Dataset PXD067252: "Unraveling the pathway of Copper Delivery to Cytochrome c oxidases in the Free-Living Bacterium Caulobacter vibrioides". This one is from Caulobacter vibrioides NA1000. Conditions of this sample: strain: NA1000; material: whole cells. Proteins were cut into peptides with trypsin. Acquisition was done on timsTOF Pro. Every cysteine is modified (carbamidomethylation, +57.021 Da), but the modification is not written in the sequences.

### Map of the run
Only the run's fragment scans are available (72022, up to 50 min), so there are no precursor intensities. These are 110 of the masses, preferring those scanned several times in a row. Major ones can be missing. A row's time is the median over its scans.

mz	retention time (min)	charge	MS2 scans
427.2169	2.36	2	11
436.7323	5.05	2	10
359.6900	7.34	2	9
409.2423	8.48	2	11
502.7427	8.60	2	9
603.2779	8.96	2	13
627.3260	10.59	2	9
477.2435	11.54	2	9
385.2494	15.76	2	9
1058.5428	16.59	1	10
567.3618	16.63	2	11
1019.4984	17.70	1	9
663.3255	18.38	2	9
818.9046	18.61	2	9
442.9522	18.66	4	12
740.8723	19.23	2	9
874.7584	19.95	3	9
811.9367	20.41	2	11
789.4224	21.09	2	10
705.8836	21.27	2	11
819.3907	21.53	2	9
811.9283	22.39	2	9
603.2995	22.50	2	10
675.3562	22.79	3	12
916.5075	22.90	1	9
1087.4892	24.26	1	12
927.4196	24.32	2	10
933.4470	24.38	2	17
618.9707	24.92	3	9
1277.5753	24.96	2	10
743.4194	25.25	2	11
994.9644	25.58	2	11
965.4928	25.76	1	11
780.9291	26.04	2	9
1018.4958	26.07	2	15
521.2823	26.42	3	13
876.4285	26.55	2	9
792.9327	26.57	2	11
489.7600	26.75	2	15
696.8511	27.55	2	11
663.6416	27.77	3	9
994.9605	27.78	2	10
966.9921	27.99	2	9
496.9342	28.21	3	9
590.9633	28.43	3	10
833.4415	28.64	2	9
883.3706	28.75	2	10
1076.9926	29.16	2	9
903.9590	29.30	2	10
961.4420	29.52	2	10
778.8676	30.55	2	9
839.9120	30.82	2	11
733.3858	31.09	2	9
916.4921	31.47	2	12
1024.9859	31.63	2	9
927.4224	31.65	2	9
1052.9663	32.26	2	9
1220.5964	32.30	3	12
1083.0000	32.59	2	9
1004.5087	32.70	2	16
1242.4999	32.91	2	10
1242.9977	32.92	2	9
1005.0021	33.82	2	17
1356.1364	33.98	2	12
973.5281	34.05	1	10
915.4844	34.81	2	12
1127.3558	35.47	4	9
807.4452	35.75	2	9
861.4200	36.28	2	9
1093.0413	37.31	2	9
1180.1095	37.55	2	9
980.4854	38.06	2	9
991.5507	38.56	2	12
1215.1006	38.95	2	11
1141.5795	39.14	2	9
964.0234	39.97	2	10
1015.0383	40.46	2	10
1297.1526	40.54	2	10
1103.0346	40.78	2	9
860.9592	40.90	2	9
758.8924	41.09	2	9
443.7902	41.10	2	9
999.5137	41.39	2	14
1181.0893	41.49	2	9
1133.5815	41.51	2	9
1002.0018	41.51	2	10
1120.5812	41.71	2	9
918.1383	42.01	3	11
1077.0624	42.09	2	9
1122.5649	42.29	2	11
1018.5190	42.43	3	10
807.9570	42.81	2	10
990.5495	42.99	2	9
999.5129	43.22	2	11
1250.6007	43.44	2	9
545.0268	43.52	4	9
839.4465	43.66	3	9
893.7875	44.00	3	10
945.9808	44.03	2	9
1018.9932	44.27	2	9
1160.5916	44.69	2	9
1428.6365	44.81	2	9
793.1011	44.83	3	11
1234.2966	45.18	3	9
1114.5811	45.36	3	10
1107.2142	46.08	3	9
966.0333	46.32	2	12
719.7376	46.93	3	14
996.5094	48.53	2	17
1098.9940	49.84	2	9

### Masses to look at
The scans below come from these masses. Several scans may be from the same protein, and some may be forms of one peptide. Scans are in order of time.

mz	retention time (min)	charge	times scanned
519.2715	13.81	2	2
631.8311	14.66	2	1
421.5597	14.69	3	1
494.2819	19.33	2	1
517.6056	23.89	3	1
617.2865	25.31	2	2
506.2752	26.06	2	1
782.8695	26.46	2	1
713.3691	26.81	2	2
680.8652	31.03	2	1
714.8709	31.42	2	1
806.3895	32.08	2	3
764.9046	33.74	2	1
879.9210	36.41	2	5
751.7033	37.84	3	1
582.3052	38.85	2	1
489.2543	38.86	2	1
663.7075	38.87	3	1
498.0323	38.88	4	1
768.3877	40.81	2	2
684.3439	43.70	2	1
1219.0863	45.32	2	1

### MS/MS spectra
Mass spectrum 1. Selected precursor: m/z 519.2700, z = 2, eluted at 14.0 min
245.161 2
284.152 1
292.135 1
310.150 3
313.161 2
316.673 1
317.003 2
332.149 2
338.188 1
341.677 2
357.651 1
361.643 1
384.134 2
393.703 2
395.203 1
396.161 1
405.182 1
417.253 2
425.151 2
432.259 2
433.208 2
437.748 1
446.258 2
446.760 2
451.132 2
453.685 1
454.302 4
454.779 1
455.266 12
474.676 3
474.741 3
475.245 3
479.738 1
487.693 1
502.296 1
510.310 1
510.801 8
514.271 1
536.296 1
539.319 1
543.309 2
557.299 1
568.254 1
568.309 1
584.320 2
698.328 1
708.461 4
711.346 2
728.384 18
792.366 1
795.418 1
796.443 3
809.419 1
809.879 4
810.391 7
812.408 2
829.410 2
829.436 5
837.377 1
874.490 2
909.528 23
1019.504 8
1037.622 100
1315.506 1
Peak assignments: 338.188 (y2+), 475.245 (y3+), 728.384 (y6+), 829.436 (y7+), 310.150 (b3+), 711.346 (y6-NH3+), 812.408 (y7-NH3+), 474.741 (y8-H2O++), 292.135 (b3-H2O+), 341.677 (b7-H2O++)
Sequence: AHTPGVHYR (fairly confident)
Source protein: Beta-lactamase family protein (CCNA_00912, A0A0H3C844)

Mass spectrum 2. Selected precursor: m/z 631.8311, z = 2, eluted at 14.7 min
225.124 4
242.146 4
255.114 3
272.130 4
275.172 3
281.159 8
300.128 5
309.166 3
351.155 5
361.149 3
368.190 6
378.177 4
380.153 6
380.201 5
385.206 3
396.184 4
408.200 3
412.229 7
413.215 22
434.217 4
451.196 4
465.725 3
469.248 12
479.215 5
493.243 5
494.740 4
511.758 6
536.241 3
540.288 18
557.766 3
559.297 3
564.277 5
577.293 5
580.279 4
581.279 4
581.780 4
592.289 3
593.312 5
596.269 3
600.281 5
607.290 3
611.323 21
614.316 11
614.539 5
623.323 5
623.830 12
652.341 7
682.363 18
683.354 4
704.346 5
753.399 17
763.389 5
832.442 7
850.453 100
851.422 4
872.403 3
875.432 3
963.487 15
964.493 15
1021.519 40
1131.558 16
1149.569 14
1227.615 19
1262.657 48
Peak assignments: 275.172 (y3+), 412.229 (y4+), 469.248 (y5+), 540.288 (y6+), 611.323 (y7+), 682.363 (y8+), 753.399 (y9+), 850.453 (y10+), 964.493 (y11+), 1021.519 (y12+), 1149.569 (y13+), 242.146 (b2+), 413.215 (b4+), 652.341 (b7+), 851.422 (b10+), 225.124 (b2-NH3+), 281.159 (b3-H2O+), 396.184 (b4-NH3+), 493.243 (b5-NH3+), 564.277 (b6-NH3+), 623.323 (prec-NH3++), 1262.657 (prec+), 300.128 (int. QGN)
Sequence: LQGNPAAAAGHGAK (confident)
Source protein: Spermidine/putrescine transport system permease protein potC (CCNA_03236, A0A0H3CED6)

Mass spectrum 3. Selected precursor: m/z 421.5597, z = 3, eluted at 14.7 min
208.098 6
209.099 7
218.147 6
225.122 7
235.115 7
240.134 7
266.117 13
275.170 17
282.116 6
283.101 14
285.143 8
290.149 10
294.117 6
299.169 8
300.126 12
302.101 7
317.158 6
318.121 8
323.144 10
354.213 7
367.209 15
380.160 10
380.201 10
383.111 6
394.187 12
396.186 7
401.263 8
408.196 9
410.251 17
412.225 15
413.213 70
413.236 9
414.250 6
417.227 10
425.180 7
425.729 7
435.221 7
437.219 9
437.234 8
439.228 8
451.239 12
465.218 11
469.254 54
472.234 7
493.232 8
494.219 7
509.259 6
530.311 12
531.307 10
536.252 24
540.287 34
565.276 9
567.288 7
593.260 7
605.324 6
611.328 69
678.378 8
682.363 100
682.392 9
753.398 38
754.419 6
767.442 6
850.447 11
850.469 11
Same neutral mass as scan 2, in a different charge state and at about the same time. Recurring here: scan 2's y3+, y4+, y5+, y6+, y7+, y8+, y9+ and y10+.
Peak assignments: 218.147 (y2+), 275.170 (y3+), 412.225 (y4+), 469.254 (y5+), 540.287 (y6+), 611.328 (y7+), 682.363 (y8+), 753.398 (y9+), 850.447 (y10+), 425.729 (y10++), 299.169 (b3+), 413.213 (b4+), 225.122 (b2-NH3+), 396.186 (b4-NH3+), 493.232 (b5-NH3+), 240.134 (int. PAA), 323.144 (int. AGHG), 439.228 (int. PAAAAG)
Sequence: LQGNPAAAAGHGAK (confident)
Source protein: Spermidine/putrescine transport system permease protein potC (CCNA_03236, A0A0H3CED6)

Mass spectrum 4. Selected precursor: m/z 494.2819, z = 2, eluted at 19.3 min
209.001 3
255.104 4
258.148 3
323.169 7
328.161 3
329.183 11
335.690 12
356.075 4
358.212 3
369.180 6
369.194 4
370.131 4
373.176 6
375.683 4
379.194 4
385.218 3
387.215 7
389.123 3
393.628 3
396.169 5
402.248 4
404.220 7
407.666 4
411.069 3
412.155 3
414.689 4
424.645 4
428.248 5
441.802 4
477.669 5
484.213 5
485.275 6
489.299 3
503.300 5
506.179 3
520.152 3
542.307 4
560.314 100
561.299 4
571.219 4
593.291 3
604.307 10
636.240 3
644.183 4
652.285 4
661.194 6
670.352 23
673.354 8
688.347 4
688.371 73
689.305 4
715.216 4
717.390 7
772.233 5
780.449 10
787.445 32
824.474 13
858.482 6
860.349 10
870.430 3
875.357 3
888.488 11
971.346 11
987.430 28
Peak assignments: 402.248 (y4+), 503.300 (y5+), 560.314 (y6+), 688.371 (y7+), 787.445 (y8+), 888.488 (y9+), 428.248 (b4+), 485.275 (b5+), 385.218 (y4-NH3+), 542.307 (y6-H2O+), 670.352 (y7-H2O+), 335.690 (y7-H2O++), 329.183 (int. TVQ)
Sequence: VTVQGTVAGR (confident)
Source protein: Cell wall hydrolase family protein (CCNA_02965, A0A0H3CB37)

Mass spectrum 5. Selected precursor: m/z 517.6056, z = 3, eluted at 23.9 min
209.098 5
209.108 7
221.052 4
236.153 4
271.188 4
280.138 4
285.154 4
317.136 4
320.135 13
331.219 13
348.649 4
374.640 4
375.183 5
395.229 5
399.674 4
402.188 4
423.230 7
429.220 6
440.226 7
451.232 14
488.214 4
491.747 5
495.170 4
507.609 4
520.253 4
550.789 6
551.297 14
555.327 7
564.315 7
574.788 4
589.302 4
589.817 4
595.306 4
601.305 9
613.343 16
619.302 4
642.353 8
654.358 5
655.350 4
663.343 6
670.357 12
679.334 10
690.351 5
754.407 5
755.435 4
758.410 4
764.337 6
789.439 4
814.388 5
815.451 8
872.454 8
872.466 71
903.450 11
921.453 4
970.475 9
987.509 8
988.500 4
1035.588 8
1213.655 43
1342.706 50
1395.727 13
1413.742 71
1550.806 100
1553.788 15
Peak assignments: 331.219 (y2+), 815.451 (y7+), 872.466 (y8+), 987.509 (y9+), 550.789 (y10++), 1213.655 (y11+), 1342.706 (y12+), 1413.742 (y13+), 451.232 (b4+), 564.315 (b5+), 679.334 (b6+), 921.453 (b9+), 429.220 (y3-NH3+), 613.343 (y5-NH3+), 670.357 (y6-NH3+), 970.475 (y9-NH3+), 663.343 (y12-NH3++), 1395.727 (y13-H2O+), 320.135 (b3-H2O+), 903.450 (b9-H2O+), 1550.806 (prec+)
Sequence: HAEILDGQGALDRR (confident)
Source protein: alpha-L-rhamnosidase (CCNA_01029, A0A0H3C8G4)

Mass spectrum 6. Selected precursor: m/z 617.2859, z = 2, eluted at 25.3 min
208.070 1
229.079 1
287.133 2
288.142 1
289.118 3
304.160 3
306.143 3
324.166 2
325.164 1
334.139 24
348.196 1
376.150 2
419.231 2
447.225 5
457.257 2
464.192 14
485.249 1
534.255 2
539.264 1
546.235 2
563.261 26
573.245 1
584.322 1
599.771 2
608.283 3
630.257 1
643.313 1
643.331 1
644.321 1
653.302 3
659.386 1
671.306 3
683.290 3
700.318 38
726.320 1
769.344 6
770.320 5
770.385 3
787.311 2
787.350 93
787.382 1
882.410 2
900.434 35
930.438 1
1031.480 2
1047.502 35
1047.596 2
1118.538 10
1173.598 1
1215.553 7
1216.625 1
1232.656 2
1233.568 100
Peak assignments: 304.160 (y2+), 464.192 (y3+), 563.261 (y4+), 700.318 (y5+), 787.350 (y6+), 900.434 (y7+), 1047.502 (y8+), 1118.538 (y9+), 334.139 (b3+), 447.225 (b4+), 534.255 (b5+), 770.385 (b7+), 287.133 (y2-NH3+), 546.235 (y4-NH3+), 683.290 (y5-NH3+), 769.344 (y6-H2O+), 770.320 (y6-NH3+), 653.302 (b6-H2O+), 306.143 (a3+), 419.231 (a4+), 608.283 (prec-H2O++), 1233.568 (prec+), 324.166 (int. SHV), 485.249 (int. FISH)
Sequence: DAFISHVCER (confident)
Source protein: Porphobilinogen deaminase (hemC, B8GXG1)

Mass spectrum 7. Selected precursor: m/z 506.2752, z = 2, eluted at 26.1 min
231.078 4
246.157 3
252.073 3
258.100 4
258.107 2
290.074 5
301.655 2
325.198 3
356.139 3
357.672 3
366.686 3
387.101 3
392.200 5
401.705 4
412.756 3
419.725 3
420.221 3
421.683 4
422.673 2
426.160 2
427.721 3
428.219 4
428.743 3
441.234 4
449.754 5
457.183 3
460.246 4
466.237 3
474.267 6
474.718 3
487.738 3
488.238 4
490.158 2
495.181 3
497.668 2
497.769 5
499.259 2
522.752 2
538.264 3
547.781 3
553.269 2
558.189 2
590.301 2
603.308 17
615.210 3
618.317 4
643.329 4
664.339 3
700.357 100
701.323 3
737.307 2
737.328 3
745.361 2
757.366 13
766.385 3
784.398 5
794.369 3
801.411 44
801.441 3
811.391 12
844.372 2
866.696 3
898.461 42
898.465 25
Peak assignments: 246.157 (y2+), 474.267 (y4+), 603.308 (y5+), 700.357 (y6+), 801.411 (y7+), 898.461 (y8+), 766.385 (b7+), 392.200 (y7-H2O++), 497.769 (prec-NH3++)
Sequence: IPTPEEVAR (confident)
Source protein: Cell wall hydrolase family protein (CCNA_02965, A0A0H3CB37)

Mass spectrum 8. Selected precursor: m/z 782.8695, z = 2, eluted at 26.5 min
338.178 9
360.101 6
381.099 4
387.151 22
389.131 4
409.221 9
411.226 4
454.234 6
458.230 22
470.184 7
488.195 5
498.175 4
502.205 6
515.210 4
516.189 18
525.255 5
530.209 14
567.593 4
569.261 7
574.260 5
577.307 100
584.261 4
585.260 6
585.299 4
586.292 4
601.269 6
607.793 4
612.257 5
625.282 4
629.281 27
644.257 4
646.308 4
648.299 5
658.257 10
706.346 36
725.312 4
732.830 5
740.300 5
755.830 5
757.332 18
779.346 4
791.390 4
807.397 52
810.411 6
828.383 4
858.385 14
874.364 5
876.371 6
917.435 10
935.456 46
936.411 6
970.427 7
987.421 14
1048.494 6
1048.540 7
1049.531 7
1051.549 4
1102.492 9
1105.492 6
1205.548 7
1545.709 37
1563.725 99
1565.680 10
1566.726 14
Peak assignments: 338.178 (y2+), 409.221 (y3+), 577.307 (y5+), 706.346 (y6+), 807.397 (y7+), 935.456 (y8+), 1048.540 (y9+), 732.830 (y13++), 387.151 (b4+), 516.189 (b5+), 629.281 (b6+), 757.332 (b7+), 858.385 (b8+), 987.421 (b9+), 917.435 (y8-H2O+), 498.175 (b5-H2O+), 740.300 (b7-NH3+), 488.195 (a5+), 1563.725 (prec+), 360.101 (int. DDE)
Sequence: VGDDELQTEPAAYR with an M+1 precursor (confident)
Source protein: alpha-L-rhamnosidase (CCNA_01029, A0A0H3C8G4)

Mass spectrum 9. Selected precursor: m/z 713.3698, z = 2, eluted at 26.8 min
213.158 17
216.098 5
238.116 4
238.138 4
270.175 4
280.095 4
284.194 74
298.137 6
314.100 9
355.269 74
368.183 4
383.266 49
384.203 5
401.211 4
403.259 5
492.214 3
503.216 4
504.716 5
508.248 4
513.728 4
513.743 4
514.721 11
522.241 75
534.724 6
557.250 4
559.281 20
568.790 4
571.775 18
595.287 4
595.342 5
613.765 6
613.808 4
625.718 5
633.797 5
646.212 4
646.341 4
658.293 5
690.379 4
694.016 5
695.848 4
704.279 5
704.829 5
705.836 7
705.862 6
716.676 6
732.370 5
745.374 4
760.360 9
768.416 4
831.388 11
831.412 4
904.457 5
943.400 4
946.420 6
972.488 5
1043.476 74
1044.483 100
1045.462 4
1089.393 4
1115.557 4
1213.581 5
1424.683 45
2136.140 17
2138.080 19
Peak assignments: 559.281 (y5+), 760.360 (y7+), 831.388 (y8+), 946.420 (y9+), 1043.476 (y10+), 522.241 (y10++), 571.775 (y11++), 1213.581 (y12+), 213.158 (b2+), 284.194 (b3+), 383.266 (b4+), 595.342 (b6+), 513.728 (y10-NH3++), 355.269 (a4+)
Sequence: LVAVPDANSPTGER (confident)
Source protein: Cell wall hydrolase family protein (CCNA_02965, A0A0H3CB37)

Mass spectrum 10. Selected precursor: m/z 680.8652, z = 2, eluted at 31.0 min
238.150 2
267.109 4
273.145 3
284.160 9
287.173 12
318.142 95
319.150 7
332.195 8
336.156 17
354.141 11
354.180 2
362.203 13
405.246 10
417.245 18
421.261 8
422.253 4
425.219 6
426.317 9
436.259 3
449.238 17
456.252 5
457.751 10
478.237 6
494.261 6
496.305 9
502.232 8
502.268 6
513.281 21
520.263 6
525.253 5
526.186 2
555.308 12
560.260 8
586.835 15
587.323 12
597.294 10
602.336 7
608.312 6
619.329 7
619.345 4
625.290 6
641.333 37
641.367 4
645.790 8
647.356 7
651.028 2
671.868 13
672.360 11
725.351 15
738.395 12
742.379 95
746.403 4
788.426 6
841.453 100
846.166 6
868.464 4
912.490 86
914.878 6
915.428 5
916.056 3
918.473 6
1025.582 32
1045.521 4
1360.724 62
Peak assignments: 417.245 (y3+), 641.333 (y5+), 742.379 (y6+), 841.453 (y7+), 912.490 (y8+), 1025.582 (y9+), 513.281 (y9++), 586.835 (y10++), 336.156 (b3+), 449.238 (b4+), 619.345 (b6+), 725.351 (y6-NH3+), 318.142 (b3-H2O+), 502.268 (b5-H2O+), 671.868 (prec-H2O++), 672.360 (prec-NH3++), 1360.724 (prec+), 267.109 (int. HE), 332.195 (int. FIA), 354.141 (int. SHE)
Sequence: STFIAVTSHELR (confident)
Source protein: histidine kinase (CCNA_00969, A0A0H3C6W5)

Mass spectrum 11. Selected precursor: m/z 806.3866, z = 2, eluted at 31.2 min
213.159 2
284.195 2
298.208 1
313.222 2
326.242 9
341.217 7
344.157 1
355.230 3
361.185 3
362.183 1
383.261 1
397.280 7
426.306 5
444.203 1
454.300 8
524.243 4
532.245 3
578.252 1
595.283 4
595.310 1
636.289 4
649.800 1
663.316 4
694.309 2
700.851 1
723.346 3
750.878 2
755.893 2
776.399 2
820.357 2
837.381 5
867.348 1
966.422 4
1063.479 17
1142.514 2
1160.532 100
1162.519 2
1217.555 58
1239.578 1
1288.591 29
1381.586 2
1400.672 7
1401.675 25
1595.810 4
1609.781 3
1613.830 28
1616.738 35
Peak assignments: nothing assigned
Sequence: unknown

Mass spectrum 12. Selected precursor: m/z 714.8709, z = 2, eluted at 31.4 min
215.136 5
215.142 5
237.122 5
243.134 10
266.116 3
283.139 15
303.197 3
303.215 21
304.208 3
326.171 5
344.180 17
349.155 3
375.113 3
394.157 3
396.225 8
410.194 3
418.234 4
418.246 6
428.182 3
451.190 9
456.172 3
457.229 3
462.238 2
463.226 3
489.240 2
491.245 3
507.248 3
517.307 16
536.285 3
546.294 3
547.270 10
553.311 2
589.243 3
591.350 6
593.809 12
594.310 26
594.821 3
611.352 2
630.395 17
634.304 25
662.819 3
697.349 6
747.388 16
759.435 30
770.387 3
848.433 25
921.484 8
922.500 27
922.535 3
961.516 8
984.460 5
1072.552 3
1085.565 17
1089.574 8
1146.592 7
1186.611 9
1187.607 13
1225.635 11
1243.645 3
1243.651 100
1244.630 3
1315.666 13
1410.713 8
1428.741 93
Peak assignments: 547.270 (y5+), 634.304 (y6+), 747.388 (y7+), 848.433 (y8+), 961.516 (y9+), 1089.574 (y10+), 1146.592 (y11+), 1243.651 (y12+), 283.139 (b3+), 1072.552 (y10-NH3+), 536.285 (y10-H2O++), 1225.635 (y12-H2O+), 266.116 (b3-NH3+), 451.190 (b5-NH3+), 921.484 (b10-H2O+), 375.113 (int. SGDD), 396.225 (int. PGQL)
Sequence: ANPGQLTISGDDLK (confident)
Source protein: histidine kinase (CCNA_02637, A0A0H3CB45)

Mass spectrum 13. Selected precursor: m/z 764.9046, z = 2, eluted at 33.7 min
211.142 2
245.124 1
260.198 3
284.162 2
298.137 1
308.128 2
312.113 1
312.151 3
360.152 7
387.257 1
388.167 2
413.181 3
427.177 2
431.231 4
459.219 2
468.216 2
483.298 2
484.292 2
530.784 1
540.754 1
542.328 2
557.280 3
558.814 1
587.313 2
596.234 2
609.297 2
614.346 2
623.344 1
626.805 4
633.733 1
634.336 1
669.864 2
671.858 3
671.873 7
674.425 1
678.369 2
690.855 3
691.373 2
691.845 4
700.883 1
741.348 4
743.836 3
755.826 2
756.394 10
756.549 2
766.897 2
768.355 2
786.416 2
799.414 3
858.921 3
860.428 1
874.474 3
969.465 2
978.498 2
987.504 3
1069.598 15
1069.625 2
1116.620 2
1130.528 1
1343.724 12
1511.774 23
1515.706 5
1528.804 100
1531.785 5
Peak assignments: 260.198 (y2+), 1116.620 (y10+), 558.814 (y10++), 623.344 (y11++), 671.858 (y12++), 413.181 (b3+), 741.348 (b6+), 969.465 (b8+), 691.845 (b12++), 542.328 (y5-H2O+), 540.754 (b9-NH3++), 626.805 (b11-NH3++), 756.394 (prec-NH3++)
Sequence: WPEAEKDLQTALK (fairly confident)
Source protein: Tetratricopeptide repeat family protein (CCNA_01396, A0A0H3C996)

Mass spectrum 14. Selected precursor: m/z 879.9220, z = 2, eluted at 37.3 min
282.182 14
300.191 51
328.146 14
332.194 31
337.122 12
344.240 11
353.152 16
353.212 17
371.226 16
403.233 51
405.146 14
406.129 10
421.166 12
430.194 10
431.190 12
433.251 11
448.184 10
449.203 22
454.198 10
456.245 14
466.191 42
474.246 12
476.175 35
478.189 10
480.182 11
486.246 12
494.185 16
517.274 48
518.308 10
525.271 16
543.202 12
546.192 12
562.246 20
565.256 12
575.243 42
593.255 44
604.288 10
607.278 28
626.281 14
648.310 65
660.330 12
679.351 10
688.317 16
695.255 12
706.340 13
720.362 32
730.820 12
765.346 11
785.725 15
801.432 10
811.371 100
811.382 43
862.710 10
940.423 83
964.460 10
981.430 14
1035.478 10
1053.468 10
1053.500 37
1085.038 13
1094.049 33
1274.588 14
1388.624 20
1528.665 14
Peak assignments: 332.194 (y3+), 403.233 (y4+), 517.274 (y5+), 648.310 (y6+), 811.382 (y7+), 940.423 (y8+), 1053.500 (y9+), 1388.624 (y12+), 300.191 (b3+), 371.226 (b4+), 706.340 (b7+), 1035.478 (y9-H2O+), 1528.665 (y14-H2O+), 765.346 (y14-NH3++), 282.182 (b3-H2O+), 353.212 (b4-H2O+), 525.271 (b6-H2O+), 688.317 (b7-H2O+), 449.203 (int. DGYL)
Sequence: VISADGYLEYMNAQGK (confident)
Source protein: histidine kinase (CCNA_02637, A0A0H3CB45)

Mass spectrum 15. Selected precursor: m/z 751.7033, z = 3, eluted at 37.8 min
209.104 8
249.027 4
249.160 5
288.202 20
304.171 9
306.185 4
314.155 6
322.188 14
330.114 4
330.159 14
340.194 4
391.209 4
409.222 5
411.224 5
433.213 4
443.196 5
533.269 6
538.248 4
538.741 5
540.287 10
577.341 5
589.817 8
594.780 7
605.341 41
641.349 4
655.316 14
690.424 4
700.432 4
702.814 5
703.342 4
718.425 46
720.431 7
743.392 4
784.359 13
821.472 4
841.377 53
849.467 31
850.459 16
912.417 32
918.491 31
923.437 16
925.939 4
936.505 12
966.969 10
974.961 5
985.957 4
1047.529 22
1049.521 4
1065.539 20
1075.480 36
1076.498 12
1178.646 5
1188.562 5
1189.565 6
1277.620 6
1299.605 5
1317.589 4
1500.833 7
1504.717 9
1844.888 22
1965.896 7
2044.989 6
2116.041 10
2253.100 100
Peak assignments: 288.202 (y2+), 540.287 (y4+), 655.316 (y5+), 784.359 (y6+), 841.377 (y7+), 912.417 (y8+), 1075.480 (y9+), 538.248 (y9++), 1188.562 (y10+), 594.780 (y10++), 1317.589 (y11+), 702.814 (y12++), 1844.888 (y16+), 2044.989 (y18+), 2116.041 (y19+), 209.104 (b2+), 322.188 (b3+), 409.222 (b4+), 605.341 (b6+), 718.425 (b7+), 849.467 (b8+), 936.505 (b9+), 1065.539 (b10+), 533.269 (b10++), 589.817 (b11++), 925.939 (b17++), 1965.896 (b18+), 1299.605 (y11-H2O+), 1049.521 (y19-H2O++), 304.171 (b3-H2O+), 391.209 (b4-H2O+), 918.491 (b9-H2O+), 1047.529 (b10-H2O+), 821.472 (a8+), 2253.100 (prec+), 1189.565 (y10+ isotope)
Sequence: HALSPVLMSEIYAGEDHDLR (confident)
Source protein: alpha-L-rhamnosidase (CCNA_01029, A0A0H3C8G4)

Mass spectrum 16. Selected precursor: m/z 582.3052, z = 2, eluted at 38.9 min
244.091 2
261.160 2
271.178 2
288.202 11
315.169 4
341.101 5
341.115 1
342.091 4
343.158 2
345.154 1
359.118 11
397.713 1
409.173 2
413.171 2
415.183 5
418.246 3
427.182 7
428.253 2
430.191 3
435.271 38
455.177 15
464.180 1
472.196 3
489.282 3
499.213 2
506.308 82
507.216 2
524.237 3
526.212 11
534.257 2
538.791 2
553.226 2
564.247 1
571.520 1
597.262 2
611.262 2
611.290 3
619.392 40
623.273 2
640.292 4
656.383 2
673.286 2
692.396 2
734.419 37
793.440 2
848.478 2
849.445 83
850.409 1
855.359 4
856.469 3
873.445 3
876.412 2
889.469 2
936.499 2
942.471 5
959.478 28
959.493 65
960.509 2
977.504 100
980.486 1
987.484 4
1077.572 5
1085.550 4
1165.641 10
Peak assignments: 288.202 (y2+), 435.271 (y3+), 506.308 (y4+), 619.392 (y5+), 734.419 (y6+), 849.445 (y7+), 977.504 (y8+), 538.791 (y9++), 315.169 (b3+), 430.191 (b4+), 876.412 (b8+), 271.178 (y2-NH3+), 418.246 (y3-NH3+), 489.282 (y4-NH3+), 959.493 (y8-H2O+), 413.171 (b4-NH3+), 640.292 (b6-H2O+), 244.091 (int. QD), 261.160 (int. FL), 343.158 (int. VQD), 359.118 (int. QDD), 415.183 (int. DDLA)
Sequence: SVQDDLAFLR (confident)
Source protein: Uncharacterized protein (CCNA_02290, A0A0H3C8P7)

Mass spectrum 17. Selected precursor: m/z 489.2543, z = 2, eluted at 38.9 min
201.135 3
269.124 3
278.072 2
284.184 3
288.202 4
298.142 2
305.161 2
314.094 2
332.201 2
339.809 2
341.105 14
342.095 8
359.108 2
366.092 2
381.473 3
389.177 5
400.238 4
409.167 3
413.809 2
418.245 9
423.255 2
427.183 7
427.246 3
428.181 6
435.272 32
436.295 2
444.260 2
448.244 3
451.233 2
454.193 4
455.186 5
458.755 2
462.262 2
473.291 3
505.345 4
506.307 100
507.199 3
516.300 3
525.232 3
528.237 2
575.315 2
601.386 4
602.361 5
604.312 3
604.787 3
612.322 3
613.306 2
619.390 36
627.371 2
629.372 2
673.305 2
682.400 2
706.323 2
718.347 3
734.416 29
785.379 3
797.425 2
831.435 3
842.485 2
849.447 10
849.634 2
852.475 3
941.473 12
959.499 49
Against scan 16, the neutral mass is about 186.10 Da lighter. Shared peaks include scan 16's y2+, y3+, y4+, y5+, y6+ and y7+.
Peak assignments: 288.202 (y2+), 435.272 (y3+), 506.307 (y4+), 619.390 (y5+), 734.416 (y6+), 849.447 (y7+), 418.245 (y3-NH3+), 602.361 (y5-NH3+), 831.435 (y7-H2O+), 341.105 (b3-H2O+), 342.095 (b3-NH3+), 454.193 (b4-H2O+), 525.232 (b5-H2O+), 785.379 (b7-H2O+)
Sequence: QDDLAFLR (confident)
Source protein: Uncharacterized protein (CCNA_02290, A0A0H3C8P7)

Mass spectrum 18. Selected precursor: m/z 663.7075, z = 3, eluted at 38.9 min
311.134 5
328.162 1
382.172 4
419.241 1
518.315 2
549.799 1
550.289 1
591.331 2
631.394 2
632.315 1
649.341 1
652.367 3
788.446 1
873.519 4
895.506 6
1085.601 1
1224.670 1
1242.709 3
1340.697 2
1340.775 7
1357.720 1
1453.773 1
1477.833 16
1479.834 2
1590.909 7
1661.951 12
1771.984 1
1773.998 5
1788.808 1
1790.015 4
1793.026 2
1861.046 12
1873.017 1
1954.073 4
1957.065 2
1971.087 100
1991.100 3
Peak assignments: 419.241 (y3+), 518.315 (y4+), 631.394 (y5+), 873.519 (y7+), 1085.601 (y9+), 1340.775 (y11+), 1477.833 (y12+), 1590.909 (y13+), 1661.951 (y14+), 1790.015 (y15+), 895.506 (y15++), 1861.046 (y16+), 328.162 (b3+), 649.341 (b6+), 1224.670 (y10-NH3+), 1771.984 (y15-H2O+), 311.134 (b3-NH3+), 382.172 (b4-NH3+), 632.315 (b6-NH3+), 549.799 (b10-H2O++), 550.289 (b10-NH3++), 1340.697 (b12-H2O+), 1453.773 (b13-H2O+)
Sequence: QAQALHVRPDLEIVMLR (confident)
Source protein: Porphobilinogen deaminase (hemC, B8GXG1)

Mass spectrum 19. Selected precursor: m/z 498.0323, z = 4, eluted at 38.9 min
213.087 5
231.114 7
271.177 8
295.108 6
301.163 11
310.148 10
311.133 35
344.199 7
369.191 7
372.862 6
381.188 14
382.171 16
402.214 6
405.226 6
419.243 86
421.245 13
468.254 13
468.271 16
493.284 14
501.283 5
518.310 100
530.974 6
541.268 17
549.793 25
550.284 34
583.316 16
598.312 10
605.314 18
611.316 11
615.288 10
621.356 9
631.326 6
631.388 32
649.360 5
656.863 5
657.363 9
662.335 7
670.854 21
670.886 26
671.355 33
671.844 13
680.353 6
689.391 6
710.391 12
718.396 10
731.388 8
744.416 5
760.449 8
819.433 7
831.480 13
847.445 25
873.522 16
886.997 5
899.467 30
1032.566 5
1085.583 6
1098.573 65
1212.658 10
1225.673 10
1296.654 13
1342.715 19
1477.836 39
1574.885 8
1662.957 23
The same neutral mass as scan 18, at another charge and at about the same time. Recurring here: that scan's y3+, y4+, y5+, y7+, y9+ and y12+.
Peak assignments: 419.243 (y3+), 518.310 (y4+), 631.388 (y5+), 760.449 (y6+), 873.522 (y7+), 1085.583 (y9+), 621.356 (y10++), 670.886 (y11++), 1477.836 (y12+), 493.284 (y12+++), 530.974 (y13+++), 831.480 (y14++), 501.283 (b9++), 372.862 (b10+++), 271.177 (y2-NH3+), 402.214 (y3-NH3+), 886.997 (y15-NH3++), 310.148 (b3-H2O+), 311.133 (b3-NH3+), 381.188 (b4-H2O+), 382.171 (b4-NH3+), 631.326 (b6-H2O+), 731.388 (b7-NH3+), 1098.573 (b10-H2O+), 549.793 (b10-H2O++), 550.284 (b10-NH3++), 1212.658 (b11-NH3+), 670.854 (b12-H2O++), 671.355 (b12-NH3++), 213.087 (int. PD), 231.114 (int. VM), 344.199 (int. IVM), 468.254 (int. VRPD)
Sequence: QAQALHVRPDLEIVMLR (confident)
Source protein: Porphobilinogen deaminase (hemC, B8GXG1)

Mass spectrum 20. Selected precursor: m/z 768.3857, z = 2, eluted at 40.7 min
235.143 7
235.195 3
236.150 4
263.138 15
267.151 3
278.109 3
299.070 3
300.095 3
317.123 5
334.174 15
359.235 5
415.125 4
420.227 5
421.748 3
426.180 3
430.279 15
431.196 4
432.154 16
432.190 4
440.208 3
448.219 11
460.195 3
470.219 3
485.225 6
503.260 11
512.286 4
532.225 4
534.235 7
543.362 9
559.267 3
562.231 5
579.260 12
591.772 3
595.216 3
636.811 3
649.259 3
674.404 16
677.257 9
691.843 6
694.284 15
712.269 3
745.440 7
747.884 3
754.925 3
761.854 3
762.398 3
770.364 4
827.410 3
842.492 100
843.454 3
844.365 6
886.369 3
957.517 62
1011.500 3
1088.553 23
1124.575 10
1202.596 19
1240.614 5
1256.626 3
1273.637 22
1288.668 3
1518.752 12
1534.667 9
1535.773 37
Peak assignments: 359.235 (y3+), 430.279 (y4+), 543.362 (y5+), 674.404 (y6+), 745.440 (y7+), 842.492 (y8+), 421.748 (y8++), 957.517 (y9+), 1088.553 (y10+), 1202.596 (y11+), 1273.637 (y12+), 263.138 (b2+), 334.174 (b3+), 448.219 (b4+), 579.260 (b5+), 694.284 (b6+), 1256.626 (y12-NH3+), 431.196 (b4-NH3+), 562.231 (b5-NH3+), 677.257 (b6-NH3+), 844.365 (b8-H2O+), 235.143 (a2+), 420.227 (a4+), 1535.773 (prec+), 432.154 (int. ANMD)
Sequence: YVANMDPAMLALAR (confident)
Source protein: Cell wall hydrolase family protein (CCNA_02965, A0A0H3CB37)

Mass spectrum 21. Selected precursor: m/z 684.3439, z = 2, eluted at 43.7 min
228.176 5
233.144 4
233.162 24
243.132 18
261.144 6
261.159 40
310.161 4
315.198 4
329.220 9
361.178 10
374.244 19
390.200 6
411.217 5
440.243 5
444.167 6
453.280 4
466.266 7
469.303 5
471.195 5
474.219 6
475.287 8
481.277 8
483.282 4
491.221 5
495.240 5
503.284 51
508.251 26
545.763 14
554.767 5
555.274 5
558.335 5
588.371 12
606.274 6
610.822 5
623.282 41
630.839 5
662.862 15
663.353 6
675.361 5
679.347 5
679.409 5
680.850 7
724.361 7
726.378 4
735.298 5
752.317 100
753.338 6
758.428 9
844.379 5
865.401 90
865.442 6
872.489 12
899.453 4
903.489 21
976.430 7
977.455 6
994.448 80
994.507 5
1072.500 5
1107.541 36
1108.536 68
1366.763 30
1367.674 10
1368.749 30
Peak assignments: 361.178 (y3+), 508.251 (y4+), 623.282 (y5+), 752.317 (y6+), 865.401 (y7+), 994.448 (y8+), 1107.541 (y9+), 610.822 (y10++), 261.159 (b2+), 374.244 (b3+), 503.284 (b4+), 491.221 (y4-NH3+), 735.298 (y6-NH3+), 976.430 (y8-H2O+), 545.763 (y9-NH3++), 233.162 (a2+), 475.287 (a4+), 1367.674 (prec+), 243.132 (int. LE), 469.303 (int. LLEI)
Sequence: FLLEIEDFEGR (confident)
Source protein: histidine kinase (CCNA_02637, A0A0H3CB45)

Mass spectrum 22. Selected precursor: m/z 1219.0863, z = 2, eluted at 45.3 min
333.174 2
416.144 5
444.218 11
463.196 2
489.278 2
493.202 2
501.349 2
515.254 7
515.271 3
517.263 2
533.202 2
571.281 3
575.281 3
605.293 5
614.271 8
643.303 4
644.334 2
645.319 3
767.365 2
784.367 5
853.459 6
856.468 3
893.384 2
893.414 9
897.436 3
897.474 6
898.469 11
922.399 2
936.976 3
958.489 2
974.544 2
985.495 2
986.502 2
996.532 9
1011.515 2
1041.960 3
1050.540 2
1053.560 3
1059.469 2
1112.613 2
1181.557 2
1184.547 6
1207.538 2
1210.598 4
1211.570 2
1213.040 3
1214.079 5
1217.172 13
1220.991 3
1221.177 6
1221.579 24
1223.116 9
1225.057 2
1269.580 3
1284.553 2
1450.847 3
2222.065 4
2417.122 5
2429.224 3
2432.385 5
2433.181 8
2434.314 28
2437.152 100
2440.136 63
Peak assignments: 444.218 (y4+), 515.254 (y5+), 643.303 (y6+), 893.414 (y8+), 1269.580 (y12+), 1011.515 (y20++), 416.144 (b4+), 614.271 (b6+), 897.474 (b9+), 996.532 (b10+), 1053.560 (b11+), 767.365 (b8-NH3+), 2437.152 (prec+)
Sequence: DGENVVGLIVGDGTFASYQAPDGR (fairly confident)
Source protein: alpha-L-rhamnosidase (CCNA_01029, A0A0H3C8G4)

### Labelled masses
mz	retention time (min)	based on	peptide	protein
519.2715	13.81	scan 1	AHTPGVHYR	Beta-lactamase family protein (A0A0H3C844)
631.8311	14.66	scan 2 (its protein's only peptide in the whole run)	LQGNPAAAAGHGAK	Spermidine/putrescine transport system permease protein potC (A0A0H3CED6) (rests on one peptide)
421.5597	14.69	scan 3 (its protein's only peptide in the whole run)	LQGNPAAAAGHGAK	Spermidine/putrescine transport system permease protein potC (A0A0H3CED6) (rests on one peptide)
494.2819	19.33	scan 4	VTVQGTVAGR	Cell wall hydrolase family protein (A0A0H3CB37)
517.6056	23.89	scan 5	HAEILDGQGALDRR	alpha-L-rhamnosidase (A0A0H3C8G4)
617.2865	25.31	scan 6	DAFISHVCER	hemC
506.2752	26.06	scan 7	IPTPEEVAR	Cell wall hydrolase family protein (A0A0H3CB37)
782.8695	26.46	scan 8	VGDDELQTEPAAYR with an M+1 precursor	alpha-L-rhamnosidase (A0A0H3C8G4)
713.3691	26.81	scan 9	LVAVPDANSPTGER	Cell wall hydrolase family protein (A0A0H3CB37)
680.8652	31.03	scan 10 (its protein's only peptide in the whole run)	STFIAVTSHELR	histidine kinase (A0A0H3C6W5) (rests on one peptide)
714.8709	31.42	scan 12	ANPGQLTISGDDLK	histidine kinase (A0A0H3CB45)
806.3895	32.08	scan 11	not assigned	-
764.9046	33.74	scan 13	WPEAEKDLQTALK	Tetratricopeptide repeat family protein (A0A0H3C996)
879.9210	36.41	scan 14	VISADGYLEYMNAQGK	histidine kinase (A0A0H3CB45)
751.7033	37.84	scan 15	HALSPVLMSEIYAGEDHDLR	alpha-L-rhamnosidase (A0A0H3C8G4)
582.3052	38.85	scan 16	SVQDDLAFLR	Uncharacterized protein (A0A0H3C8P7)
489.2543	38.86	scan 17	QDDLAFLR	Uncharacterized protein (A0A0H3C8P7)
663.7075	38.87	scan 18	QAQALHVRPDLEIVMLR	hemC
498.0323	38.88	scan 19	QAQALHVRPDLEIVMLR	hemC
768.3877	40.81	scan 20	YVANMDPAMLALAR	Cell wall hydrolase family protein (A0A0H3CB37)
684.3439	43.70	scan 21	FLLEIEDFEGR	histidine kinase (A0A0H3CB45)
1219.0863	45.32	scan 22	DGENVVGLIVGDGTFASYQAPDGR	alpha-L-rhamnosidase (A0A0H3C8G4)

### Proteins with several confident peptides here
- Scans 4, 7, 9 and 20: 4 peptides of Cell wall hydrolase family protein (CCNA_02965, A0A0H3CB37). These scans cover residues 57-70, 339-362 and 364-372 of its 413 residues.
- Scans 5, 8, 15 and 22: 4 peptides of alpha-L-rhamnosidase (CCNA_01029, A0A0H3C8G4). These scans cover residues 341-354, 370-393, 427-446 and 530-543 of its 1027 residues.
- Scans 6, 18 and 19: 2 peptides of Porphobilinogen deaminase (hemC, B8GXG1). These scans cover residues 117-126 and 144-160 of its 322 residues.
- Scans 12, 14 and 21: 3 peptides of histidine kinase (CCNA_02637, A0A0H3CB45). These scans cover residues 31-57 and 213-226 of its 338 residues.
- Scans 16 and 17: 2 peptides of Uncharacterized protein (CCNA_02290, A0A0H3C8P7). These scans cover residues 12-21 of its 215 residues.